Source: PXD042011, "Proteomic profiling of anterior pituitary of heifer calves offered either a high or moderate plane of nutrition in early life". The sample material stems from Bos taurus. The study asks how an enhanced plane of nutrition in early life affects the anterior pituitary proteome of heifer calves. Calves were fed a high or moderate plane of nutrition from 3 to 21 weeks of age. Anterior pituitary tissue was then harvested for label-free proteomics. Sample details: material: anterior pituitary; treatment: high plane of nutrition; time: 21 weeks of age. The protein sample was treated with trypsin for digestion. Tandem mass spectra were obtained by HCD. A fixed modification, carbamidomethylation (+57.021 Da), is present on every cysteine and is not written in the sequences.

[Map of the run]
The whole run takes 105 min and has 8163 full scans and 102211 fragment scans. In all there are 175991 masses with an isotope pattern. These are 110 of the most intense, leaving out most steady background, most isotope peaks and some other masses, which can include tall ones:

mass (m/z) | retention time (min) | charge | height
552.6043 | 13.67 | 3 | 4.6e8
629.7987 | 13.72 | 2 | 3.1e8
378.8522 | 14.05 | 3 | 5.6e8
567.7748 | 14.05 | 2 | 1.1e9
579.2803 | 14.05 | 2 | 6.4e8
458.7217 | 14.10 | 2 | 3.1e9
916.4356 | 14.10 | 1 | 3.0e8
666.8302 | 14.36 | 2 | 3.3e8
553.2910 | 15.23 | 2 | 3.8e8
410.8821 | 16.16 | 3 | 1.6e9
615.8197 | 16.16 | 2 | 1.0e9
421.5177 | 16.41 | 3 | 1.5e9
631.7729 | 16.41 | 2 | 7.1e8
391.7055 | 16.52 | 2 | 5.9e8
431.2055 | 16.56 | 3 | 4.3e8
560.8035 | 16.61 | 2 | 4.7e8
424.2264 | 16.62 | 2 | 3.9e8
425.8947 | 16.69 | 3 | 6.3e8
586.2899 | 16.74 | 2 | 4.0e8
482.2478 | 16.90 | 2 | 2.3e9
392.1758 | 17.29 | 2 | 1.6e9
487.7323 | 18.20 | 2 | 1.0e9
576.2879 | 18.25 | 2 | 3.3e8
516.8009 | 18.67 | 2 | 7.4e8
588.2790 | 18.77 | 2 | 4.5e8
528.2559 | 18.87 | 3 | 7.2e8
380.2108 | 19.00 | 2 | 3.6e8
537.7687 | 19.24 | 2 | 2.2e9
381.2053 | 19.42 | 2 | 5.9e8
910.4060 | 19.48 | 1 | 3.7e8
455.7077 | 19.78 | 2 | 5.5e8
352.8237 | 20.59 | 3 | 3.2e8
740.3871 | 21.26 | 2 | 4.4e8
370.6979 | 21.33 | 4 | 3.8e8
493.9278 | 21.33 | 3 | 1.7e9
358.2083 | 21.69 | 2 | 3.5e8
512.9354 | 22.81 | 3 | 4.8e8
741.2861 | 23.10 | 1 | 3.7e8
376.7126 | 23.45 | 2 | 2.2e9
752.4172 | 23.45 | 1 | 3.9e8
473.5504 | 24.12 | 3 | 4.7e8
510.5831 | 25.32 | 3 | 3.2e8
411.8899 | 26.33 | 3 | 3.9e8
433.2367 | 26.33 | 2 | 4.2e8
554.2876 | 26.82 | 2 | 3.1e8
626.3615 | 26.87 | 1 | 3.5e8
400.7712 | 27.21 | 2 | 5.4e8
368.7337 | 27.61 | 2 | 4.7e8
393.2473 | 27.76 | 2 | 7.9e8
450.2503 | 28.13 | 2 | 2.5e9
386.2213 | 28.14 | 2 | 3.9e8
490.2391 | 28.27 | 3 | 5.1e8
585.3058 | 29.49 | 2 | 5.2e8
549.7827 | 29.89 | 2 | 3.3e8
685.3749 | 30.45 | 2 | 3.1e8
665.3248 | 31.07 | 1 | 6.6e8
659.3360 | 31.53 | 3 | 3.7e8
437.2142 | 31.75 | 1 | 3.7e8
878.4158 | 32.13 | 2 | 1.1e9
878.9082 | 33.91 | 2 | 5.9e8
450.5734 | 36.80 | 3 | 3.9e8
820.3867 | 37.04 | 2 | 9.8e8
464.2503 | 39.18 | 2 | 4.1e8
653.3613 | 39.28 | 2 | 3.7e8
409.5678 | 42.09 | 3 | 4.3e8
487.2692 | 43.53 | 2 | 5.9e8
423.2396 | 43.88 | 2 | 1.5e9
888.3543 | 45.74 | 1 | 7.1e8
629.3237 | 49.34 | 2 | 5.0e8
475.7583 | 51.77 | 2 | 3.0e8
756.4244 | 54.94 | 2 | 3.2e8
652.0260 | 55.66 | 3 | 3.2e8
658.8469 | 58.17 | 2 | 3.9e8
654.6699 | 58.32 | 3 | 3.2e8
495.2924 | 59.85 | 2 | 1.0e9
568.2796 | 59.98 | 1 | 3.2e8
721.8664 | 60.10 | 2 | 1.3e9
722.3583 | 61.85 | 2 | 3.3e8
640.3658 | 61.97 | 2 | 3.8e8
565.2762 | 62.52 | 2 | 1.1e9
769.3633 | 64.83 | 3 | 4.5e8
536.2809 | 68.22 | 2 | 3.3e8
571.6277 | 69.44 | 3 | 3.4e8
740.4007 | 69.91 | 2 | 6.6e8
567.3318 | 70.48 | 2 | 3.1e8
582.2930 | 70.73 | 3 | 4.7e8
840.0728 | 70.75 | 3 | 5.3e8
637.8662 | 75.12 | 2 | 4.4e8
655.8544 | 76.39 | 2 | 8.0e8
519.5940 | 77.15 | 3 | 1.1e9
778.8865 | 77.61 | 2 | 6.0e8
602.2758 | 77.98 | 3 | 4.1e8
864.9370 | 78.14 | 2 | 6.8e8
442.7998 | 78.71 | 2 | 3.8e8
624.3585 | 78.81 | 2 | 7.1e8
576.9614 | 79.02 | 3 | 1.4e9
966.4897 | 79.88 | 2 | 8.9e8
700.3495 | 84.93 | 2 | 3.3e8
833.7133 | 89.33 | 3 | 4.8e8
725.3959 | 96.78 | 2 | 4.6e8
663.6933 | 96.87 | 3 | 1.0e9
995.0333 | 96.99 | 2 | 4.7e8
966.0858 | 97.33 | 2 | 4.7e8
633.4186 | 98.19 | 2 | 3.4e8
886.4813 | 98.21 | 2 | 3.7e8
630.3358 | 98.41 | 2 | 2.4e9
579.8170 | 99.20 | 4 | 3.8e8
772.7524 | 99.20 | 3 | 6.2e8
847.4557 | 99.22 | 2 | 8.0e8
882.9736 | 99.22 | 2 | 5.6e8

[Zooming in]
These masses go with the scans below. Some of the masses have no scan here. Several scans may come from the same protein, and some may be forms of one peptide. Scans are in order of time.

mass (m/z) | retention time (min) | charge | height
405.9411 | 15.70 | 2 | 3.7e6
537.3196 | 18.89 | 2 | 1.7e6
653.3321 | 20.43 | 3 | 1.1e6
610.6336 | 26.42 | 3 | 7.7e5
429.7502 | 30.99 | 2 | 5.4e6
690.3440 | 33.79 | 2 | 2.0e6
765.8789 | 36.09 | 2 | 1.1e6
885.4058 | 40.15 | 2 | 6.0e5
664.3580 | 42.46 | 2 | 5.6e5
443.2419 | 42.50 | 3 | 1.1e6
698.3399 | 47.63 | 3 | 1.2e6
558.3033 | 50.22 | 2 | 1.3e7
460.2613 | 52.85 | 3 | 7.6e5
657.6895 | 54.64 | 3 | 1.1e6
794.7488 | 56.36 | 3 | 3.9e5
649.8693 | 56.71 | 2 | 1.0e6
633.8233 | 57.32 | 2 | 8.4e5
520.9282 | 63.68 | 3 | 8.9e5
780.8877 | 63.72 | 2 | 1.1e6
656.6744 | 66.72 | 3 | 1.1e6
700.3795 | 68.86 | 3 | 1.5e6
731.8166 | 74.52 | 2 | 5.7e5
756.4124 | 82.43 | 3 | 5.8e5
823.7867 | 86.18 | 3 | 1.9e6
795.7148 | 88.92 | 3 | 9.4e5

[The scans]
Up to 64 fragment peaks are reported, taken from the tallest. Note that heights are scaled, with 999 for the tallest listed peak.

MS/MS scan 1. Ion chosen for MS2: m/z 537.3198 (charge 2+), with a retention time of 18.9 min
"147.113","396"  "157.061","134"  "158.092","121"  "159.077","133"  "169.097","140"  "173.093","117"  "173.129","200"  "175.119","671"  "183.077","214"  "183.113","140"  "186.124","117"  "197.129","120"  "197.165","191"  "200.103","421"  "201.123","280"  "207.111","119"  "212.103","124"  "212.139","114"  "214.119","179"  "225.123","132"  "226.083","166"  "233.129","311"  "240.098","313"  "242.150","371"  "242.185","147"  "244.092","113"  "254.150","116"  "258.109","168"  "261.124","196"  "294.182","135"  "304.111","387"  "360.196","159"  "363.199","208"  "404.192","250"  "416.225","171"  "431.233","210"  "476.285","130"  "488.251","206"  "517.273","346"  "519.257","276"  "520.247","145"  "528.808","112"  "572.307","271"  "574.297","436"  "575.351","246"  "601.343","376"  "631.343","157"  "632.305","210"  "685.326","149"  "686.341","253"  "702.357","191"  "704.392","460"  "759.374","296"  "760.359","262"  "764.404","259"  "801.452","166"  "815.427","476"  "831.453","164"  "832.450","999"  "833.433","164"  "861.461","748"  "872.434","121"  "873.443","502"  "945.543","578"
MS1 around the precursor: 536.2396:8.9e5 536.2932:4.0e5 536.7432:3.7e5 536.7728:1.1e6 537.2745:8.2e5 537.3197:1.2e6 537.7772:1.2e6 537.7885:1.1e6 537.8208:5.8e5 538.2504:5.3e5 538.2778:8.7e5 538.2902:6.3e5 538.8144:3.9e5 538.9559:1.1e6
What each peak is: y7 = 832.450, y1 = 175.119, y8 = 945.543, y7-NH3 = 815.427, y6 = 704.392, y5 = 575.351, y3 = 363.199, b2 = 242.185, y4 = 476.285, y1-NH3 = 158.092, prec-NH3^2 = 528.808
Shortlist:
  KLQEVLTSR (confidence 0.99)
Source protein: Golgin B1 (GOLGB1, A0AAA9SMB5)

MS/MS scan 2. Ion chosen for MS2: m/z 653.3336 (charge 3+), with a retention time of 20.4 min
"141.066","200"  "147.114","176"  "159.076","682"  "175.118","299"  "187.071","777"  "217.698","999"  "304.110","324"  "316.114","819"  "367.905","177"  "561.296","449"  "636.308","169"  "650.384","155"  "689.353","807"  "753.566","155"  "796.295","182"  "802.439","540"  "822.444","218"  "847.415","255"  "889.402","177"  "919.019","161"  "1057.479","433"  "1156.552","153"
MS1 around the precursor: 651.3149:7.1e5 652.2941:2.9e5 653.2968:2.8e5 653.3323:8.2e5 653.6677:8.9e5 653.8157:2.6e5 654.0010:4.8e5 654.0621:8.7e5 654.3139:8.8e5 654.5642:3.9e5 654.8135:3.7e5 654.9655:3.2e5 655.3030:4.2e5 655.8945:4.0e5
What each peak is: b3 = 316.114, y5 = 689.353, b2 = 187.071, a2 = 159.076, y6 = 802.439, y4 = 561.296, b9 = 1057.479, y1 = 147.114, b10 = 1156.552
Shortlist:
  DAELQQKDEVLQEERK (confidence 0.90)
Source protein: Golgin B1 (GOLGB1, A0AAA9SMB5)

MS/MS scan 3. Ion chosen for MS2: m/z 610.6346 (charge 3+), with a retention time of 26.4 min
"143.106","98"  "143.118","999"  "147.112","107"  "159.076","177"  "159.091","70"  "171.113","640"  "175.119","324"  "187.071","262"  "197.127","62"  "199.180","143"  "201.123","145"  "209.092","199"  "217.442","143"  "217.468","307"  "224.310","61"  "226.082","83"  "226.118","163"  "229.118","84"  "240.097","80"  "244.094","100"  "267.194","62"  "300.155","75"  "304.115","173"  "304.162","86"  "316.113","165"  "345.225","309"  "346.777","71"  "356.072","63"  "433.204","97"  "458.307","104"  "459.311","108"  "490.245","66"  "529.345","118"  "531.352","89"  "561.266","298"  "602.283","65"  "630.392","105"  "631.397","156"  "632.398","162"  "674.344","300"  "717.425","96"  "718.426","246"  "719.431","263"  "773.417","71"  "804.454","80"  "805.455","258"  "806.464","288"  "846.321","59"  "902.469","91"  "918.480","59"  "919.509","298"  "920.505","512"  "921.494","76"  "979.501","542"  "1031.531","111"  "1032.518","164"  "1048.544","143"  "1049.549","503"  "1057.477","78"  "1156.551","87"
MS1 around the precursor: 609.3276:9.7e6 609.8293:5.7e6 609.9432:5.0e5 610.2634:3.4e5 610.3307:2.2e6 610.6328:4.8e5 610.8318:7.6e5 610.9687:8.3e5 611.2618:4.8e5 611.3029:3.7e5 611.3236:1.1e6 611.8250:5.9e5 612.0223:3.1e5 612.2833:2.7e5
Against scan 2, the neutral mass is about 128.10 Da lighter. Shared peaks include scan 2's b2, b3, b9 and b10. Moved by the same mass: scan 2's y4 to 433.204 (y3 here), y5 to 561.266 (y4 here), y6 to 674.344 (y5 here).
What each peak is: y1 = 175.119, y5 = 674.344, y4 = 561.266, b2 = 187.071, a2 = 159.076, b3 = 316.113, y3 = 433.204, y7 = 902.469, b10 = 1156.551, y2 = 304.162, b9 = 1057.477, y6 = 773.417
Shortlist:
  DAELQQKDEVLQEER (confidence 0.99)
Source protein: Golgin B1 (GOLGB1, A0AAA9SMB5)

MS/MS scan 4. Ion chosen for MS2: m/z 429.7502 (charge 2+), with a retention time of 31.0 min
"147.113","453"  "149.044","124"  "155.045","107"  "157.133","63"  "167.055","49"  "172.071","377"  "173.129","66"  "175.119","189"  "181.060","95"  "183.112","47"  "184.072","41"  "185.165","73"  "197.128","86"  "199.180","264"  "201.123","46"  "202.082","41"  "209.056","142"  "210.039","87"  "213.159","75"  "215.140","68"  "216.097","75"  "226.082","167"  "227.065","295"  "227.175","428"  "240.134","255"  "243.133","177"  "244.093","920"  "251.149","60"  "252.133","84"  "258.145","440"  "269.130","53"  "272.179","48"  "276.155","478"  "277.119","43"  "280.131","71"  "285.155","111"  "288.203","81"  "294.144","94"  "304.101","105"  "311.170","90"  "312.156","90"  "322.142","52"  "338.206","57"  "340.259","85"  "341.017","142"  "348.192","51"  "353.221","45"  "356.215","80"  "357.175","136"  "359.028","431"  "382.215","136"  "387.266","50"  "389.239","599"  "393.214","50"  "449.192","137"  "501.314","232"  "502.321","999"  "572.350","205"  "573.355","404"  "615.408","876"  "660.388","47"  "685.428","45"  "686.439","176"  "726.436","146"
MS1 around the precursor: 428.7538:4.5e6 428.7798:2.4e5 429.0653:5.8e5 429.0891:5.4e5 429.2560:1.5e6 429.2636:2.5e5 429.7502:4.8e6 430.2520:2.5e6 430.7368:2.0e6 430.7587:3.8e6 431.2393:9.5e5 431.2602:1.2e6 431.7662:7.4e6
What each peak is: y4 = 502.321, b2 = 244.093, y5 = 615.408, y3 = 389.239, y2 = 276.155, y1 = 147.113, y2-H2O = 258.145, IL internal = 227.175, b2-NH3 = 227.065, IL-CO internal = 199.180, LE internal = 243.133, b2-H2O = 226.082, y6-NH3 = 726.436, b3 = 357.175, ILL internal = 340.259, LLE internal = 356.215, a2 = 216.097, LE-CO internal = 215.140, LLE-H2O internal = 338.206
Shortlist:
  DQILLEK (confidence 0.50)
  DQLLLEK (confidence 0.50)
I/L variants: identical fragment masses.
Source protein: Golgin B1 (GOLGB1, A0AAA9SMB5)

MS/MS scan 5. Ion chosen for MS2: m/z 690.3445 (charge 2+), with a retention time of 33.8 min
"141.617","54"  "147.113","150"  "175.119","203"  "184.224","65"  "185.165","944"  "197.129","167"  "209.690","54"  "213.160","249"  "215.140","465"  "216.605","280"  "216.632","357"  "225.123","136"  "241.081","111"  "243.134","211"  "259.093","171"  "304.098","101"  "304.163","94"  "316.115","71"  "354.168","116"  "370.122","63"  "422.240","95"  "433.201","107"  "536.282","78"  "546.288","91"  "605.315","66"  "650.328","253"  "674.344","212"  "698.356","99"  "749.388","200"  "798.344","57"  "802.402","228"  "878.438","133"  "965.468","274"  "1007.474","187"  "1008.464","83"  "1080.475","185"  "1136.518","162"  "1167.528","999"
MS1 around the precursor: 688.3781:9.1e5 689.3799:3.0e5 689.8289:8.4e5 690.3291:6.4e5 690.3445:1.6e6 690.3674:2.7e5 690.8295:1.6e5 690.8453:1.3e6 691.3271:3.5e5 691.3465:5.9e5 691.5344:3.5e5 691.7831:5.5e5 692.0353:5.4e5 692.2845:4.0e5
What each peak is: y9 = 1167.528, a2 = 185.165, LE-CO internal = 215.140, y7 = 965.468, b2 = 213.160, y6 = 802.402, y5 = 674.344, LE internal = 243.134, y1 = 175.119, EE internal = 259.093, LE-H2O internal = 225.123, EE-H2O internal = 241.081, y3 = 433.201, y2 = 304.163, y4 = 546.288
Shortlist:
  IVSDYQQLEER (confidence 0.99)
Source protein: Golgin B1 (GOLGB1, A0AAA9SMB5)

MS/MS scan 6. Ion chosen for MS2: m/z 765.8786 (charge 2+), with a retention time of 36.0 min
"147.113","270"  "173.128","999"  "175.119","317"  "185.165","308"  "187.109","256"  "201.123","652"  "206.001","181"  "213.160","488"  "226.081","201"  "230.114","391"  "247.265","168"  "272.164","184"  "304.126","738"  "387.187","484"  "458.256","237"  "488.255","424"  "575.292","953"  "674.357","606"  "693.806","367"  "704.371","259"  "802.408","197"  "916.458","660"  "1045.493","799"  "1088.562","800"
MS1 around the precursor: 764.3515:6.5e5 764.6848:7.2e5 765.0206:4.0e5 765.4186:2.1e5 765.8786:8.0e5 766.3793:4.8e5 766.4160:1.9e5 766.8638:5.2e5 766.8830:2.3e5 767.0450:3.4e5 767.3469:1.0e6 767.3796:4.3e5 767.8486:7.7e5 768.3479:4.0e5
What each peak is: a2 = 173.128, y5 = 575.292, y9 = 1045.493, y8 = 916.458, b2 = 201.123, y6 = 674.357, b4 = 387.187, y4 = 488.255, y1 = 175.119, VS internal = 187.109, y7 = 802.408, b3 = 272.164
Shortlist:
  SLADVENQVSAQNR (confidence 0.99)
Source protein: Golgin B1 (GOLGB1, A0AAA9SMB5)

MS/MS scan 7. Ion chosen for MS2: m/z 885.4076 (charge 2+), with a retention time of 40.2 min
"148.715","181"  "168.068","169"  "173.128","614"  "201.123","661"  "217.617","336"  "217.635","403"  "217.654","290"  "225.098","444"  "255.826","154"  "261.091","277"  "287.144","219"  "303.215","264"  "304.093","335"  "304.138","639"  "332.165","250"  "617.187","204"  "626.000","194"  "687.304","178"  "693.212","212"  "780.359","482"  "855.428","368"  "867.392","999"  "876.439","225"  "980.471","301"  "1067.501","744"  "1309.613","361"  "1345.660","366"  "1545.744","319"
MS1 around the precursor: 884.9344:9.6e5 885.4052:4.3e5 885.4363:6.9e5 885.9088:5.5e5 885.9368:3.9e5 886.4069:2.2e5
What each peak is: y8 = 867.392, y10 = 1067.501, b2 = 201.123, a2 = 173.128, y7 = 780.359, y12 = 1309.613, y9 = 980.471, ME internal = 261.091, b3 = 332.165
Shortlist:
  SLMENQSLSGSCESLK (confidence 0.90)
Source protein: Golgin B1 (GOLGB1, A0AAA9SMB5)

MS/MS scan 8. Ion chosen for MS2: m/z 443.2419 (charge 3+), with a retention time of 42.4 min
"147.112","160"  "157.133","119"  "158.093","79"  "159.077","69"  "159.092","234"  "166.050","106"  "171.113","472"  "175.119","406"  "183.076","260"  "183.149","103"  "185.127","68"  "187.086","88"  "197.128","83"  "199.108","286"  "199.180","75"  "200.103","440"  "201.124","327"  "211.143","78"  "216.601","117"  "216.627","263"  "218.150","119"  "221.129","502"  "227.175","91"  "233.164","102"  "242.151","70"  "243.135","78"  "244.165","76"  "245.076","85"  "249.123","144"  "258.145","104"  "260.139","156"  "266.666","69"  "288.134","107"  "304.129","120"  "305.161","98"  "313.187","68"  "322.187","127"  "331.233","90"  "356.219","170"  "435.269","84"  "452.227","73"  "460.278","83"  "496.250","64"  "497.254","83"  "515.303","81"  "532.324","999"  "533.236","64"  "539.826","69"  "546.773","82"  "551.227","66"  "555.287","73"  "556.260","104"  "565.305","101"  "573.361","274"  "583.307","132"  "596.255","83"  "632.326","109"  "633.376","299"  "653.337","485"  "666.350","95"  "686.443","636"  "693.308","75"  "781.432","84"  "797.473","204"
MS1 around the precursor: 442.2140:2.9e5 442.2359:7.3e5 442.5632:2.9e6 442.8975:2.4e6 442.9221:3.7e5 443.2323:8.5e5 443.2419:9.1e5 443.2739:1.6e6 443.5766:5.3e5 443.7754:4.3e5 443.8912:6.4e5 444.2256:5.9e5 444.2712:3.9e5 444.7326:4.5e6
What each peak is: a2 = 201.124, y1 = 147.112, b5 = 583.307, y5 = 632.326, y2-NH3 = 258.145, b5-H2O = 565.305
Shortlist:
  DLKPELDELQK (confidence 0.90)
Source protein: Golgin B1 (GOLGB1, A0AAA9SMB5)

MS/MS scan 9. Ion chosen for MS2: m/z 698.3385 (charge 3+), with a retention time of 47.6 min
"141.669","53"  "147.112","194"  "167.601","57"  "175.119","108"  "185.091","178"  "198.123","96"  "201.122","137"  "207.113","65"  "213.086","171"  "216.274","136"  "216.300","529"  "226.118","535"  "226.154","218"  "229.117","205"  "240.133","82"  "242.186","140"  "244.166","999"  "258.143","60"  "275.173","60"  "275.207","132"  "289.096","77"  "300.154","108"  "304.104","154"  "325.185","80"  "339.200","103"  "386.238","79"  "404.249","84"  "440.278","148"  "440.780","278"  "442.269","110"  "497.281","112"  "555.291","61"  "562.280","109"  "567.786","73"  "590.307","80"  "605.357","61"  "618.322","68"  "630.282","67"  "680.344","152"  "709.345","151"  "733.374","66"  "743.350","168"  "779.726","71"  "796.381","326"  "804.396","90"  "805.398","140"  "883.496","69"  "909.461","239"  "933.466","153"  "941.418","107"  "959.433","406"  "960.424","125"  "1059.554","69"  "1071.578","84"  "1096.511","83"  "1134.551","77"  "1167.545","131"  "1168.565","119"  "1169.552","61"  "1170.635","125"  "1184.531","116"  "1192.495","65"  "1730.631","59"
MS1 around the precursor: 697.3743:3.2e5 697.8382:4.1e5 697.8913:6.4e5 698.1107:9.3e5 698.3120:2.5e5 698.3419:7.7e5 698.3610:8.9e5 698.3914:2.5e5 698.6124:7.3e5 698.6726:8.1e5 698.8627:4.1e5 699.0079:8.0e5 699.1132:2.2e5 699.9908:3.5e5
What each peak is: b9 = 959.433, y7 = 796.381, y8 = 909.461, y1 = 147.112, b7 = 743.350, y6 = 709.345, b11 = 1184.531, y5 = 562.280, b9-H2O = 941.418, PQL internal = 339.200, y10 = 1134.551, y10^2 = 567.786, b6 = 630.282, y2 = 275.173, y2-NH3 = 258.143
Shortlist:
  KGDAEELSEPQLSFSEAQK (confidence 0.99)
Source protein: Golgin B1 (GOLGB1, A0AAA9SMB5)

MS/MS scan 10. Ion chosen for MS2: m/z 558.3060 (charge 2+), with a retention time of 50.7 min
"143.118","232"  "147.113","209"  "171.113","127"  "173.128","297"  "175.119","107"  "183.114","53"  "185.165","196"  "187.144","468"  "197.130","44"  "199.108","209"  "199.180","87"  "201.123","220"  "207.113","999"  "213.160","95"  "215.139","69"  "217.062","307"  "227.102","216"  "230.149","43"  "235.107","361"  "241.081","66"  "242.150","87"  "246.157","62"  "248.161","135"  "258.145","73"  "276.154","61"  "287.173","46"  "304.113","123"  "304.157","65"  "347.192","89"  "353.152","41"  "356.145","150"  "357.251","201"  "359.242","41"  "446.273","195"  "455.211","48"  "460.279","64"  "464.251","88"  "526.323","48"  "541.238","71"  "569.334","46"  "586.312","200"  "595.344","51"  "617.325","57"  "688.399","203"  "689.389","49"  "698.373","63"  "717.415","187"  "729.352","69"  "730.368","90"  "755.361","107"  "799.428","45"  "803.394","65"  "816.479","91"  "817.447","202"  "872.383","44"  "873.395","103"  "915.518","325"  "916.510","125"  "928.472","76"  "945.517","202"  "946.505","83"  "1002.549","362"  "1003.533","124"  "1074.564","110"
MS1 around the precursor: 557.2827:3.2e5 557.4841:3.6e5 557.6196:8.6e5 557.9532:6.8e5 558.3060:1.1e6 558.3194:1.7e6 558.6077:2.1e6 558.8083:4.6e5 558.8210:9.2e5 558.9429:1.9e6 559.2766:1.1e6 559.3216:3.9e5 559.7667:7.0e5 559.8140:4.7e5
What each peak is: a2 = 143.118, y6 = 688.399, y7 = 817.447, y8 = 945.517, y4 = 446.273, b2 = 171.113, y1 = 175.119, y8-H2O^2 = 464.251, y8-NH3 = 928.472, y2 = 246.157, y7-H2O = 799.428, y3 = 359.242
Shortlist:
  GLQEELSLAR (confidence 0.99)
Source protein: Golgin B1 (GOLGB1, A0AAA9SMB5)

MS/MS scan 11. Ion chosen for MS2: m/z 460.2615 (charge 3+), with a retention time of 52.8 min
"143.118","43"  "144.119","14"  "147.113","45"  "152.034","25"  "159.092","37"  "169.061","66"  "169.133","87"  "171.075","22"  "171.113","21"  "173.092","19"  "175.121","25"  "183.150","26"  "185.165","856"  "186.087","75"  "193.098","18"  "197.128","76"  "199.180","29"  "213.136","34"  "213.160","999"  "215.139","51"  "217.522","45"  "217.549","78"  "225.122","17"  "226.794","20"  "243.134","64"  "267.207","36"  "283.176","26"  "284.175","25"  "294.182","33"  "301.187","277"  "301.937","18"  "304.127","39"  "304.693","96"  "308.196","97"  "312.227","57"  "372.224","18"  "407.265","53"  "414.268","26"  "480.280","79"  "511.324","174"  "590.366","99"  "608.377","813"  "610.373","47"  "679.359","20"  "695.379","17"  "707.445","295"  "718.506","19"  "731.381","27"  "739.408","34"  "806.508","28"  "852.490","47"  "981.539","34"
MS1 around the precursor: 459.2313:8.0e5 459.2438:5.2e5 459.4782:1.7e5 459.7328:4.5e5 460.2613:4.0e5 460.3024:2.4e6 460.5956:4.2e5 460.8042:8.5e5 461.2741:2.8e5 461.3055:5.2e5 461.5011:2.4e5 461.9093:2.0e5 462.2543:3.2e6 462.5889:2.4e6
What each peak is: b2 = 186.087, b2-NH3 = 169.061, y5 = 610.373, y7 = 852.490, y1 = 147.113, y6 = 739.408, y8 = 981.539, y2 = 284.175
Shortlist:
  GQVLELEVNLHK (confidence 0.90)
Source protein: Golgin B1 (GOLGB1, A0AAA9SMB5)
Probably co-isolated: IVVPPLPGK (2+, m/z 460.30): b2 = 213.160, y3 = 301.187, b3 = 312.227, y4 = 414.268, y5 = 511.324, y6 = 608.377, y7 = 707.445, y8 = 806.508

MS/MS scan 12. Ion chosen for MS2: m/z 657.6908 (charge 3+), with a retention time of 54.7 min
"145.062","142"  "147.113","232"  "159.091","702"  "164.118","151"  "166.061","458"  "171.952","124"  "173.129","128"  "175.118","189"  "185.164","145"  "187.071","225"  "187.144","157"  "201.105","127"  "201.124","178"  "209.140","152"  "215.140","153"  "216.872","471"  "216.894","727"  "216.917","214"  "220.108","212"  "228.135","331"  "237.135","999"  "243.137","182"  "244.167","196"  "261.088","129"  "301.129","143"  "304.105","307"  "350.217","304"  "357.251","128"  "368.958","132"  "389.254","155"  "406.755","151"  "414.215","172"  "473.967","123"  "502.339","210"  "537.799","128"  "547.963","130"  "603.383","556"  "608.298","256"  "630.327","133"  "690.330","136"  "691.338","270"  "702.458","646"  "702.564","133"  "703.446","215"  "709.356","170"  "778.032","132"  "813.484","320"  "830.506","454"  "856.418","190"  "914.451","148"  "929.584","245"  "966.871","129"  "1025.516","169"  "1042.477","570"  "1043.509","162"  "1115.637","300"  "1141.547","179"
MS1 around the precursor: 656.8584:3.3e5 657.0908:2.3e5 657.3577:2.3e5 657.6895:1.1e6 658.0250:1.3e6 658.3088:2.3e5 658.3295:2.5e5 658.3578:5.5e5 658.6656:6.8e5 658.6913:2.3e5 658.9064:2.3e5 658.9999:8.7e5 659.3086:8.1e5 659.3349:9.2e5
What each peak is: b2 = 237.135, y6 = 702.458, b9 = 1042.477, y5 = 603.383, y7 = 830.506, VQ internal = 228.135, y7-NH3 = 813.484, b3 = 350.217, y10 = 1115.637, b6-H2O = 691.338, b5 = 608.298, y8 = 929.584, y1 = 147.113, GE internal = 187.071, y4 = 502.339, b7 = 856.418, b10 = 1141.547, VT internal = 201.124, b6 = 709.356, TL-CO internal = 187.144, y3 = 389.254, TL internal = 215.140, a2 = 209.140, y7-H2O^2 = 406.755, VT-CO internal = 173.129
Shortlist:
  VHLEETFGEVQVTLNKK (confidence 0.99)
Source protein: Golgin B1 (GOLGB1, A0AAA9SMB5)

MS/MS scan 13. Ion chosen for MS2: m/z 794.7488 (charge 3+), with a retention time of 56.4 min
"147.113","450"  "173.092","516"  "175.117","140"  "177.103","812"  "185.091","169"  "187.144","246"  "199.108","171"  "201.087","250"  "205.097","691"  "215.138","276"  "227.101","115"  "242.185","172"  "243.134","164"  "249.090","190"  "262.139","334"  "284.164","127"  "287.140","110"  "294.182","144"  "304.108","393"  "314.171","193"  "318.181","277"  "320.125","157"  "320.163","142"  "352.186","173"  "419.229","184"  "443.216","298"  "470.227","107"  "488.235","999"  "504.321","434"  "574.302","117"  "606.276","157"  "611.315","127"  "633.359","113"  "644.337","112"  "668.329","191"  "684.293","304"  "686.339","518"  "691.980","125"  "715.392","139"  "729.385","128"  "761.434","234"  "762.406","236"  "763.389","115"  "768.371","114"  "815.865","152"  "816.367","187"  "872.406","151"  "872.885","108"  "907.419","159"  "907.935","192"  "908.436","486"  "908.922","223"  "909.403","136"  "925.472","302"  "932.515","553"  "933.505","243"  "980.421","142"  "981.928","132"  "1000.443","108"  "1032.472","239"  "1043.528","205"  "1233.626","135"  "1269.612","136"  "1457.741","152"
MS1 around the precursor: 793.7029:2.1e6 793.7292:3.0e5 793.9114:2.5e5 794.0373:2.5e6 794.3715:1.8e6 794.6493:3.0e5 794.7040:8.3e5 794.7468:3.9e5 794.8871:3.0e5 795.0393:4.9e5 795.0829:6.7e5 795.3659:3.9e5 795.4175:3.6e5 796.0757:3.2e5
What each peak is: y8 = 932.515, b9-NH3 = 908.436, y1 = 147.113, y4 = 504.321, b9 = 925.472, y6 = 762.406, y9-NH3 = 1043.528, b2 = 242.185, y14 = 1457.741, y2 = 294.182, y14^2 = 729.385, b13^2 = 611.315, y5 = 633.359
Shortlist:
  KLPGSGQQEPGAATQGLEEPLFK (confidence 0.90)
Source protein: Golgin B1 (GOLGB1, A0AAA9SMB5)

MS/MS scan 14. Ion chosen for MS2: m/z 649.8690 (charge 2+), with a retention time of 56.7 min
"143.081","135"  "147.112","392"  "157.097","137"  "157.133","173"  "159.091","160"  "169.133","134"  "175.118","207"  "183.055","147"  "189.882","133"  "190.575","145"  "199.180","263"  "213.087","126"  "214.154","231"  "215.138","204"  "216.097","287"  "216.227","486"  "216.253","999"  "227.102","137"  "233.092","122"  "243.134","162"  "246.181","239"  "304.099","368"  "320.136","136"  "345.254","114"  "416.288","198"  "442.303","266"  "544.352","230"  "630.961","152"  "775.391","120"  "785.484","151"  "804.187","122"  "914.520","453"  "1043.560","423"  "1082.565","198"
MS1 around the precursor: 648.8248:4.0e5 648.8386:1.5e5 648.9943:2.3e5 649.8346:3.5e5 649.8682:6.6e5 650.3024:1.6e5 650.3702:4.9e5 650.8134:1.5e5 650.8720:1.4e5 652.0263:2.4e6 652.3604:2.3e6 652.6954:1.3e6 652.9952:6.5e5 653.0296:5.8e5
What each peak is: y8 = 914.520, y9 = 1043.560, y1 = 147.112, y2 = 246.181, y5 = 544.352, y4 = 416.288, y7 = 785.484, b2 = 143.081, y3 = 345.254
Shortlist:
  AAIEEQLQAVVK (confidence 0.99)
Source protein: Golgin B1 (GOLGB1, A0AAA9SMB5)

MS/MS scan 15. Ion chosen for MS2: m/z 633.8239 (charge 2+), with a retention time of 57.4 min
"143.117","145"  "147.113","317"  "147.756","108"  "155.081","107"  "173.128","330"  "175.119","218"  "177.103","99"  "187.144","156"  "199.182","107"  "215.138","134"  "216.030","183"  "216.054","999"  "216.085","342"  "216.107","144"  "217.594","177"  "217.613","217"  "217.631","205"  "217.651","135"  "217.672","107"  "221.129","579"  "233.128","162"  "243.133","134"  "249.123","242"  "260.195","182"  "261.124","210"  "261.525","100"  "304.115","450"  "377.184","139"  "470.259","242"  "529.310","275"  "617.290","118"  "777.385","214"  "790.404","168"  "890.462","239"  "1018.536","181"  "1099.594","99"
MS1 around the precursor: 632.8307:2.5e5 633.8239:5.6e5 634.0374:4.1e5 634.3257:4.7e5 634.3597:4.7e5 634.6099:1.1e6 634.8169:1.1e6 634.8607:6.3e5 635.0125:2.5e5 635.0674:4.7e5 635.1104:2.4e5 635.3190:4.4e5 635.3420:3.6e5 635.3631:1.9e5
What each peak is: a2 = 221.129, y1 = 147.113, b2 = 249.123, y7 = 890.462, y6 = 777.385, y2 = 260.195, y8 = 1018.536, b3 = 377.184
Shortlist:
  TFQIMQEELK (confidence 0.99)
Source protein: Golgin B1 (GOLGB1, A0AAA9SMB5)

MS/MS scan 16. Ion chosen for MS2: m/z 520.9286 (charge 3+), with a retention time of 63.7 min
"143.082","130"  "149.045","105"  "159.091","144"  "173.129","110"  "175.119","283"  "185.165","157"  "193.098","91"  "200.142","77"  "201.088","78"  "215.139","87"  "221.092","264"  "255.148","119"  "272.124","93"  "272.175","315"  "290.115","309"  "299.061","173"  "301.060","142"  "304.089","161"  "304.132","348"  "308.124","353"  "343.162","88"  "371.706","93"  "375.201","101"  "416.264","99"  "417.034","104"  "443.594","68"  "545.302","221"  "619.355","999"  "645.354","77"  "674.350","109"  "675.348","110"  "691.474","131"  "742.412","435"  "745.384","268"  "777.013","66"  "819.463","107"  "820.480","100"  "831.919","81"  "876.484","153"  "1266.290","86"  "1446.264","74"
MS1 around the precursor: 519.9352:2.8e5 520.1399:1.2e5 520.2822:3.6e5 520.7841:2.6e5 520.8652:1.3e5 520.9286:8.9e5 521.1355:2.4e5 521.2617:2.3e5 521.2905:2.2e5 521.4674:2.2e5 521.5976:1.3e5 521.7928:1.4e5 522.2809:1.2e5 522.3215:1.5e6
What each peak is: y1 = 175.119, y6 = 745.384, y4 = 545.302, b2 = 143.082, y5 = 674.350, y3 = 416.264, b4 = 343.162
Shortlist:
  AAAEAALSMAEEQIR (confidence 0.99)
Source protein: Golgin B1 (GOLGB1, A0AAA9SMB5)

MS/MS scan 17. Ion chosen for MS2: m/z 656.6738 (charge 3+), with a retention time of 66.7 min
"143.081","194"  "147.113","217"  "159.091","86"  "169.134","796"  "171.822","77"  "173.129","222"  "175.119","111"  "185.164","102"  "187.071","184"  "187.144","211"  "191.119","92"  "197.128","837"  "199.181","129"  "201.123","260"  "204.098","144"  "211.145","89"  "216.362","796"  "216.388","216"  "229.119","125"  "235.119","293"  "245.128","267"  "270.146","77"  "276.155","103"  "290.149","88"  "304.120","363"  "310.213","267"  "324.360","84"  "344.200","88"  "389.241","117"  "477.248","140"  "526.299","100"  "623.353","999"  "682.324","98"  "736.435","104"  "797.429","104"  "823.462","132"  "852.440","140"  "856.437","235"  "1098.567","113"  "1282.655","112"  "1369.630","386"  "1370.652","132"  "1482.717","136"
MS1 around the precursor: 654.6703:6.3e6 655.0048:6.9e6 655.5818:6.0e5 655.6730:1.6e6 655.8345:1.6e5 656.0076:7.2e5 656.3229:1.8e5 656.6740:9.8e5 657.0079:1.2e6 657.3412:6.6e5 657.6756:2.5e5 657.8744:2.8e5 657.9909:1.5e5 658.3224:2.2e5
What each peak is: y5 = 623.353, PVI internal = 310.213, y1 = 147.113, b2 = 143.081, PHLE internal = 477.248, y7 = 823.462, y3 = 389.241, y6 = 736.435, y2 = 276.155, y4 = 526.299, b3 = 290.149
Shortlist:
  AAFPVISTEDNSLPHLEK (confidence 0.99)
Source protein: Golgin B1 (GOLGB1, A0AAA9SMB5)

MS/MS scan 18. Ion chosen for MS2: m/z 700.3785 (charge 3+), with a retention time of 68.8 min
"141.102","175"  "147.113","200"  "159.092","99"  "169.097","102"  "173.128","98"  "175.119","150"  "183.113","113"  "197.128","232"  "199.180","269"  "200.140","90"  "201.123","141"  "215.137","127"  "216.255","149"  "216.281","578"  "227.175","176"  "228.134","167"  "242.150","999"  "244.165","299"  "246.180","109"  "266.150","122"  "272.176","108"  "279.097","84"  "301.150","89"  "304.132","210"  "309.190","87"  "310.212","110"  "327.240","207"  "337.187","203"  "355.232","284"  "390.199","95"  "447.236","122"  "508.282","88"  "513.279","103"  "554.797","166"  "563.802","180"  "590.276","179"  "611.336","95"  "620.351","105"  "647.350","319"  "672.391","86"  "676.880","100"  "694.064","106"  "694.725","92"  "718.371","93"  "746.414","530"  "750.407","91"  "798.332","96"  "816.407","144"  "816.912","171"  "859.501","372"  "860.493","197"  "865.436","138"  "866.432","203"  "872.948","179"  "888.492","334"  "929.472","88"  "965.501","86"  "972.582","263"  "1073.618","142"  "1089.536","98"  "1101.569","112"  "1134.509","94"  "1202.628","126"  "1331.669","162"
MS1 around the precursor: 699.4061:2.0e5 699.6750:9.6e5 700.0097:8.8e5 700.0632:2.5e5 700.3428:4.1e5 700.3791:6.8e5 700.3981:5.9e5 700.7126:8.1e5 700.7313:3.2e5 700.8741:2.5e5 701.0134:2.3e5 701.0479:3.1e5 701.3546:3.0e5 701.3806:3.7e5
What each peak is: b3 = 242.150, b14-H2O^2 = 746.414, b4 = 355.232, a4 = 327.240, y1 = 147.113, y5 = 590.276, y15^2 = 872.948, y14^2 M+1 = 816.912, y11 = 1331.669, y14^2 = 816.407, y10 = 1202.628, y9 = 1089.536, y3 = 390.199, y6 = 718.371, NSV internal = 301.150
Shortlist:
  GALLLNSVELEELKAENEK (confidence 0.99)
Source protein: Golgin B1 (GOLGB1, A0AAA9SMB5)

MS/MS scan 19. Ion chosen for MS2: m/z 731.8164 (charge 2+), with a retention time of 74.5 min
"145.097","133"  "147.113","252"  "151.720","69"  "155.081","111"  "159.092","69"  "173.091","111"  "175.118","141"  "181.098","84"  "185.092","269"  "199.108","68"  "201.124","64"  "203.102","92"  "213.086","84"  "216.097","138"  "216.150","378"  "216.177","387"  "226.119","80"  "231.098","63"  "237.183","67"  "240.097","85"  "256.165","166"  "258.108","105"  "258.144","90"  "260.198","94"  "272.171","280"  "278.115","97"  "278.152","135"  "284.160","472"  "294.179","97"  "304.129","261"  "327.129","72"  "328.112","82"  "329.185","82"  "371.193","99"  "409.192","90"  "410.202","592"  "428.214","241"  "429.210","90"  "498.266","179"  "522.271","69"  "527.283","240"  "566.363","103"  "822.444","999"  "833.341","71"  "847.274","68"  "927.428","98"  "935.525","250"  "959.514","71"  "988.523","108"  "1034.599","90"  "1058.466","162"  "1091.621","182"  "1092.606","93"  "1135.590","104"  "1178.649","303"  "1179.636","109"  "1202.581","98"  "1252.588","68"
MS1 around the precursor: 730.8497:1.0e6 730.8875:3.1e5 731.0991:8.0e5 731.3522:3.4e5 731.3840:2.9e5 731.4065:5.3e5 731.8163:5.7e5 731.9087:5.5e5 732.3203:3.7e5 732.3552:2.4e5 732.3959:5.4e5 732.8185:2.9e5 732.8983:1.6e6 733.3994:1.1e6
What each peak is: y1 = 147.113, y8 = 1058.466, y2 = 278.152, b3-H2O = 258.108, y7 = 927.428, y3 = 409.192, y4 = 522.271
Shortlist:
  SSTEMEEFLMMK (confidence 0.90)
Source protein: Golgin B1 (GOLGB1, A0AAA9SMB5)

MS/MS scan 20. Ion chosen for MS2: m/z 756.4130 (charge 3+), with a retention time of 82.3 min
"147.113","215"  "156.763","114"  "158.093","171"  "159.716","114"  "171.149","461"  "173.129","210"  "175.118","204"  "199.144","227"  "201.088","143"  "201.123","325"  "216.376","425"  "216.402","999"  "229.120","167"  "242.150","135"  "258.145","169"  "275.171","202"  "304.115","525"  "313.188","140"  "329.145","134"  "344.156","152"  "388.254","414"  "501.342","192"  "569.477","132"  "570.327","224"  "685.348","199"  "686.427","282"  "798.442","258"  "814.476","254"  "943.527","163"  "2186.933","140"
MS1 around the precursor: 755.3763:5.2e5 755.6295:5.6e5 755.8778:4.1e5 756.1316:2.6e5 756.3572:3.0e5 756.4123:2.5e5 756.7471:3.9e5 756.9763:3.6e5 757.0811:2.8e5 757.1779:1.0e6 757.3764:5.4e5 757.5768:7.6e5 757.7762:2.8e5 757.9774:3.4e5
What each peak is: y3 = 388.254, b7 = 798.442, y7 = 814.476, y1 = 147.113, y2 = 275.171, b6 = 685.348, y4 = 501.342, y2-NH3 = 258.145, y8 = 943.527, b3 = 344.156, LQA internal = 313.188, QAE internal = 329.145
Shortlist:
  TNQIDLLQAEVVENQAIIQK (confidence 0.90)
Source protein: Golgin B1 (GOLGB1, A0AAA9SMB5)

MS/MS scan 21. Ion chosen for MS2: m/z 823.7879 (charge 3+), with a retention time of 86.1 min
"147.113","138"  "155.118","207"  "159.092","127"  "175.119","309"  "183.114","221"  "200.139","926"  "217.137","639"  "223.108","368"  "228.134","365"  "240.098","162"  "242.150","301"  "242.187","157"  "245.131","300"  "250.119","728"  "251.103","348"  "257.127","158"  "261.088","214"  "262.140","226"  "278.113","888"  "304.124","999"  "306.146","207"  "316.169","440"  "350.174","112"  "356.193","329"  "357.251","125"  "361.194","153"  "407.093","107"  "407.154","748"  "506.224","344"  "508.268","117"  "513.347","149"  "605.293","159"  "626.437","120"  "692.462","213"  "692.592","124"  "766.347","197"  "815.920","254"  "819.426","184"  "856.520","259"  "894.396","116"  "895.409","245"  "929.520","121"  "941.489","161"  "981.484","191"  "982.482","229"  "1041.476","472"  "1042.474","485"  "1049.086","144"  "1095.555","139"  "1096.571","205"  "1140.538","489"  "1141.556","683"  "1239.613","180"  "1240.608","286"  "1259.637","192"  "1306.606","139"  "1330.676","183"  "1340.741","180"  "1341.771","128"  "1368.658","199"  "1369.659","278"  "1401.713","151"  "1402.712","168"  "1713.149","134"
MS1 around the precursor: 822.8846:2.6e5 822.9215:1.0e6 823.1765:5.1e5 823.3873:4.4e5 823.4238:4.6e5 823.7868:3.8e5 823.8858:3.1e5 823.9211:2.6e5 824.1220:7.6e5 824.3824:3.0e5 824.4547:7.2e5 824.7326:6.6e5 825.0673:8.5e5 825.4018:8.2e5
What each peak is: a2 = 200.139, b2 = 228.134, b3 = 356.193, y7 = 856.520, b18-H2O^2 = 1096.571, y11 = 1340.741, y2-H2O = 242.187, y4 = 513.347, y17-NH3^2 = 1049.086, y1 = 147.113, y3 = 357.251, y15^2 = 929.520, y5 = 626.437
Shortlist:
  NLQQQYLQINQEITELRPLK (confidence 0.90)
Source protein: Golgin B1 (GOLGB1, A0AAA9SMB5)
Probably co-isolated: NYEVVFQEEFWR (2+, m/z 823.38): y1 = 175.119, b2 = 278.113, b3 = 407.154, b4 = 506.224, y3 = 508.268, b5 = 605.293, y5 = 766.347, y7 = 1041.476, y8 = 1140.538, y9 = 1239.613, y10 = 1368.658

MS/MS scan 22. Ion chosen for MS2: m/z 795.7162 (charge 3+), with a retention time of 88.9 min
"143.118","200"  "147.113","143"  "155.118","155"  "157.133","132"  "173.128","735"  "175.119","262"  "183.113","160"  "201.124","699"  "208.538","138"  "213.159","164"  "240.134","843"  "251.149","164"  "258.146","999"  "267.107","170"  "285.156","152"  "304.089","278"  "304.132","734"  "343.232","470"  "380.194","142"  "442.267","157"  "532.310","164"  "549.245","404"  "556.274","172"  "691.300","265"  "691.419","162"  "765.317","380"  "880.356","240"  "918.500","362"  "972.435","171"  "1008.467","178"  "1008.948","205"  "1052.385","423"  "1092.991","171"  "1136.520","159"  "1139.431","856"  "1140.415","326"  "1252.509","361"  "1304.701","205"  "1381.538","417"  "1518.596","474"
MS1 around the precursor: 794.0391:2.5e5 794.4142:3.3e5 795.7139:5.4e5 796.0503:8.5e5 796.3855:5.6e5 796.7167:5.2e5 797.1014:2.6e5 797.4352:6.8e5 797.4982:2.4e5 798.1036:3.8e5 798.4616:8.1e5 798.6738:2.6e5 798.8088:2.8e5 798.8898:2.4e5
What each peak is: b3 = 258.146, y10 = 1139.431, b3-H2O = 240.134, a2 = 173.128, b2 = 201.124, y13 = 1518.596, y9 = 1052.385, y12 = 1381.538, y4 = 549.245, y6 = 765.317, y11 = 1252.509, y1 = 175.119, y7 = 880.356, y17^2 = 972.435, HE internal = 267.107, VL internal = 213.159, LH internal = 251.149, b2-H2O = 183.113, y21^2 = 1136.520, b5 = 442.267, ANV internal = 285.156, LHE internal = 380.194
Shortlist:
  LSGLANVVLHELSGDDTDENMR (confidence 0.99)
Source protein: Golgin B1 (GOLGB1, A0AAA9SMB5)

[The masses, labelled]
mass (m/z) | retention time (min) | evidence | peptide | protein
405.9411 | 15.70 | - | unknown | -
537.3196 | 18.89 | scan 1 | KLQEVLTSR | GOLGB1
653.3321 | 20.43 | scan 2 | DAELQQKDEVLQEERK | GOLGB1
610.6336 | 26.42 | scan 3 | DAELQQKDEVLQEER | GOLGB1
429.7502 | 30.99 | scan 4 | DQILLEK (I or L uncertain) | GOLGB1
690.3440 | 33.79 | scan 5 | IVSDYQQLEER | GOLGB1
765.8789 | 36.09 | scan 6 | SLADVENQVSAQNR | GOLGB1
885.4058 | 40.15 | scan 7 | SLMENQSLSGSCESLK | GOLGB1
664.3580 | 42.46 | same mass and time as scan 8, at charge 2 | DLKPELDELQK | GOLGB1
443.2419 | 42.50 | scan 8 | DLKPELDELQK | GOLGB1
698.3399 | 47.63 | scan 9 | KGDAEELSEPQLSFSEAQK | GOLGB1
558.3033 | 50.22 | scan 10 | GLQEELSLAR | GOLGB1
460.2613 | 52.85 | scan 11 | GQVLELEVNLHK | GOLGB1
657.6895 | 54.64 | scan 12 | VHLEETFGEVQVTLNKK | GOLGB1
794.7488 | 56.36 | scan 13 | KLPGSGQQEPGAATQGLEEPLFK | GOLGB1
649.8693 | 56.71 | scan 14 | AAIEEQLQAVVK | GOLGB1
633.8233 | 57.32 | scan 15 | TFQIMQEELK | GOLGB1
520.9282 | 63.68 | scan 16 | AAAEAALSMAEEQIR | GOLGB1
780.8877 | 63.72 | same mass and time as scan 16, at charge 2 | AAAEAALSMAEEQIR | GOLGB1
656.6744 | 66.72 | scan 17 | AAFPVISTEDNSLPHLEK | GOLGB1
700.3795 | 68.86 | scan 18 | GALLLNSVELEELKAENEK | GOLGB1
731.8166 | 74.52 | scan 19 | SSTEMEEFLMMK | GOLGB1
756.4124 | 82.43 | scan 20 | TNQIDLLQAEVVENQAIIQK | GOLGB1
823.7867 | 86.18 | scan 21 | NLQQQYLQINQEITELRPLK | GOLGB1
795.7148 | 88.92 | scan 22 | LSGLANVVLHELSGDDTDENMR | GOLGB1

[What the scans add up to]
- Scans 1, 2, 3, 4, 5, 6, 7, 8, 9, 10, 11, 12, 13, 14, 15, 16, 17, 18, 19, 20, 21 and 22: 22 peptides of Golgin B1 (GOLGB1, A0AAA9SMB5). These scans cover residues 5-26, 71-86, 180-191, 492-510, 701-712, 889-895, 1094-1105, 1115-1134, 1189-1197, 1257-1279, 1399-1409, 1511-1520, 1529-1542, 1568-1583, 2163-2179, 2486-2496, 2798-2815, 2909-2928, 2940-2949, 3137-3155 and 3179-3193 of its 3273 residues.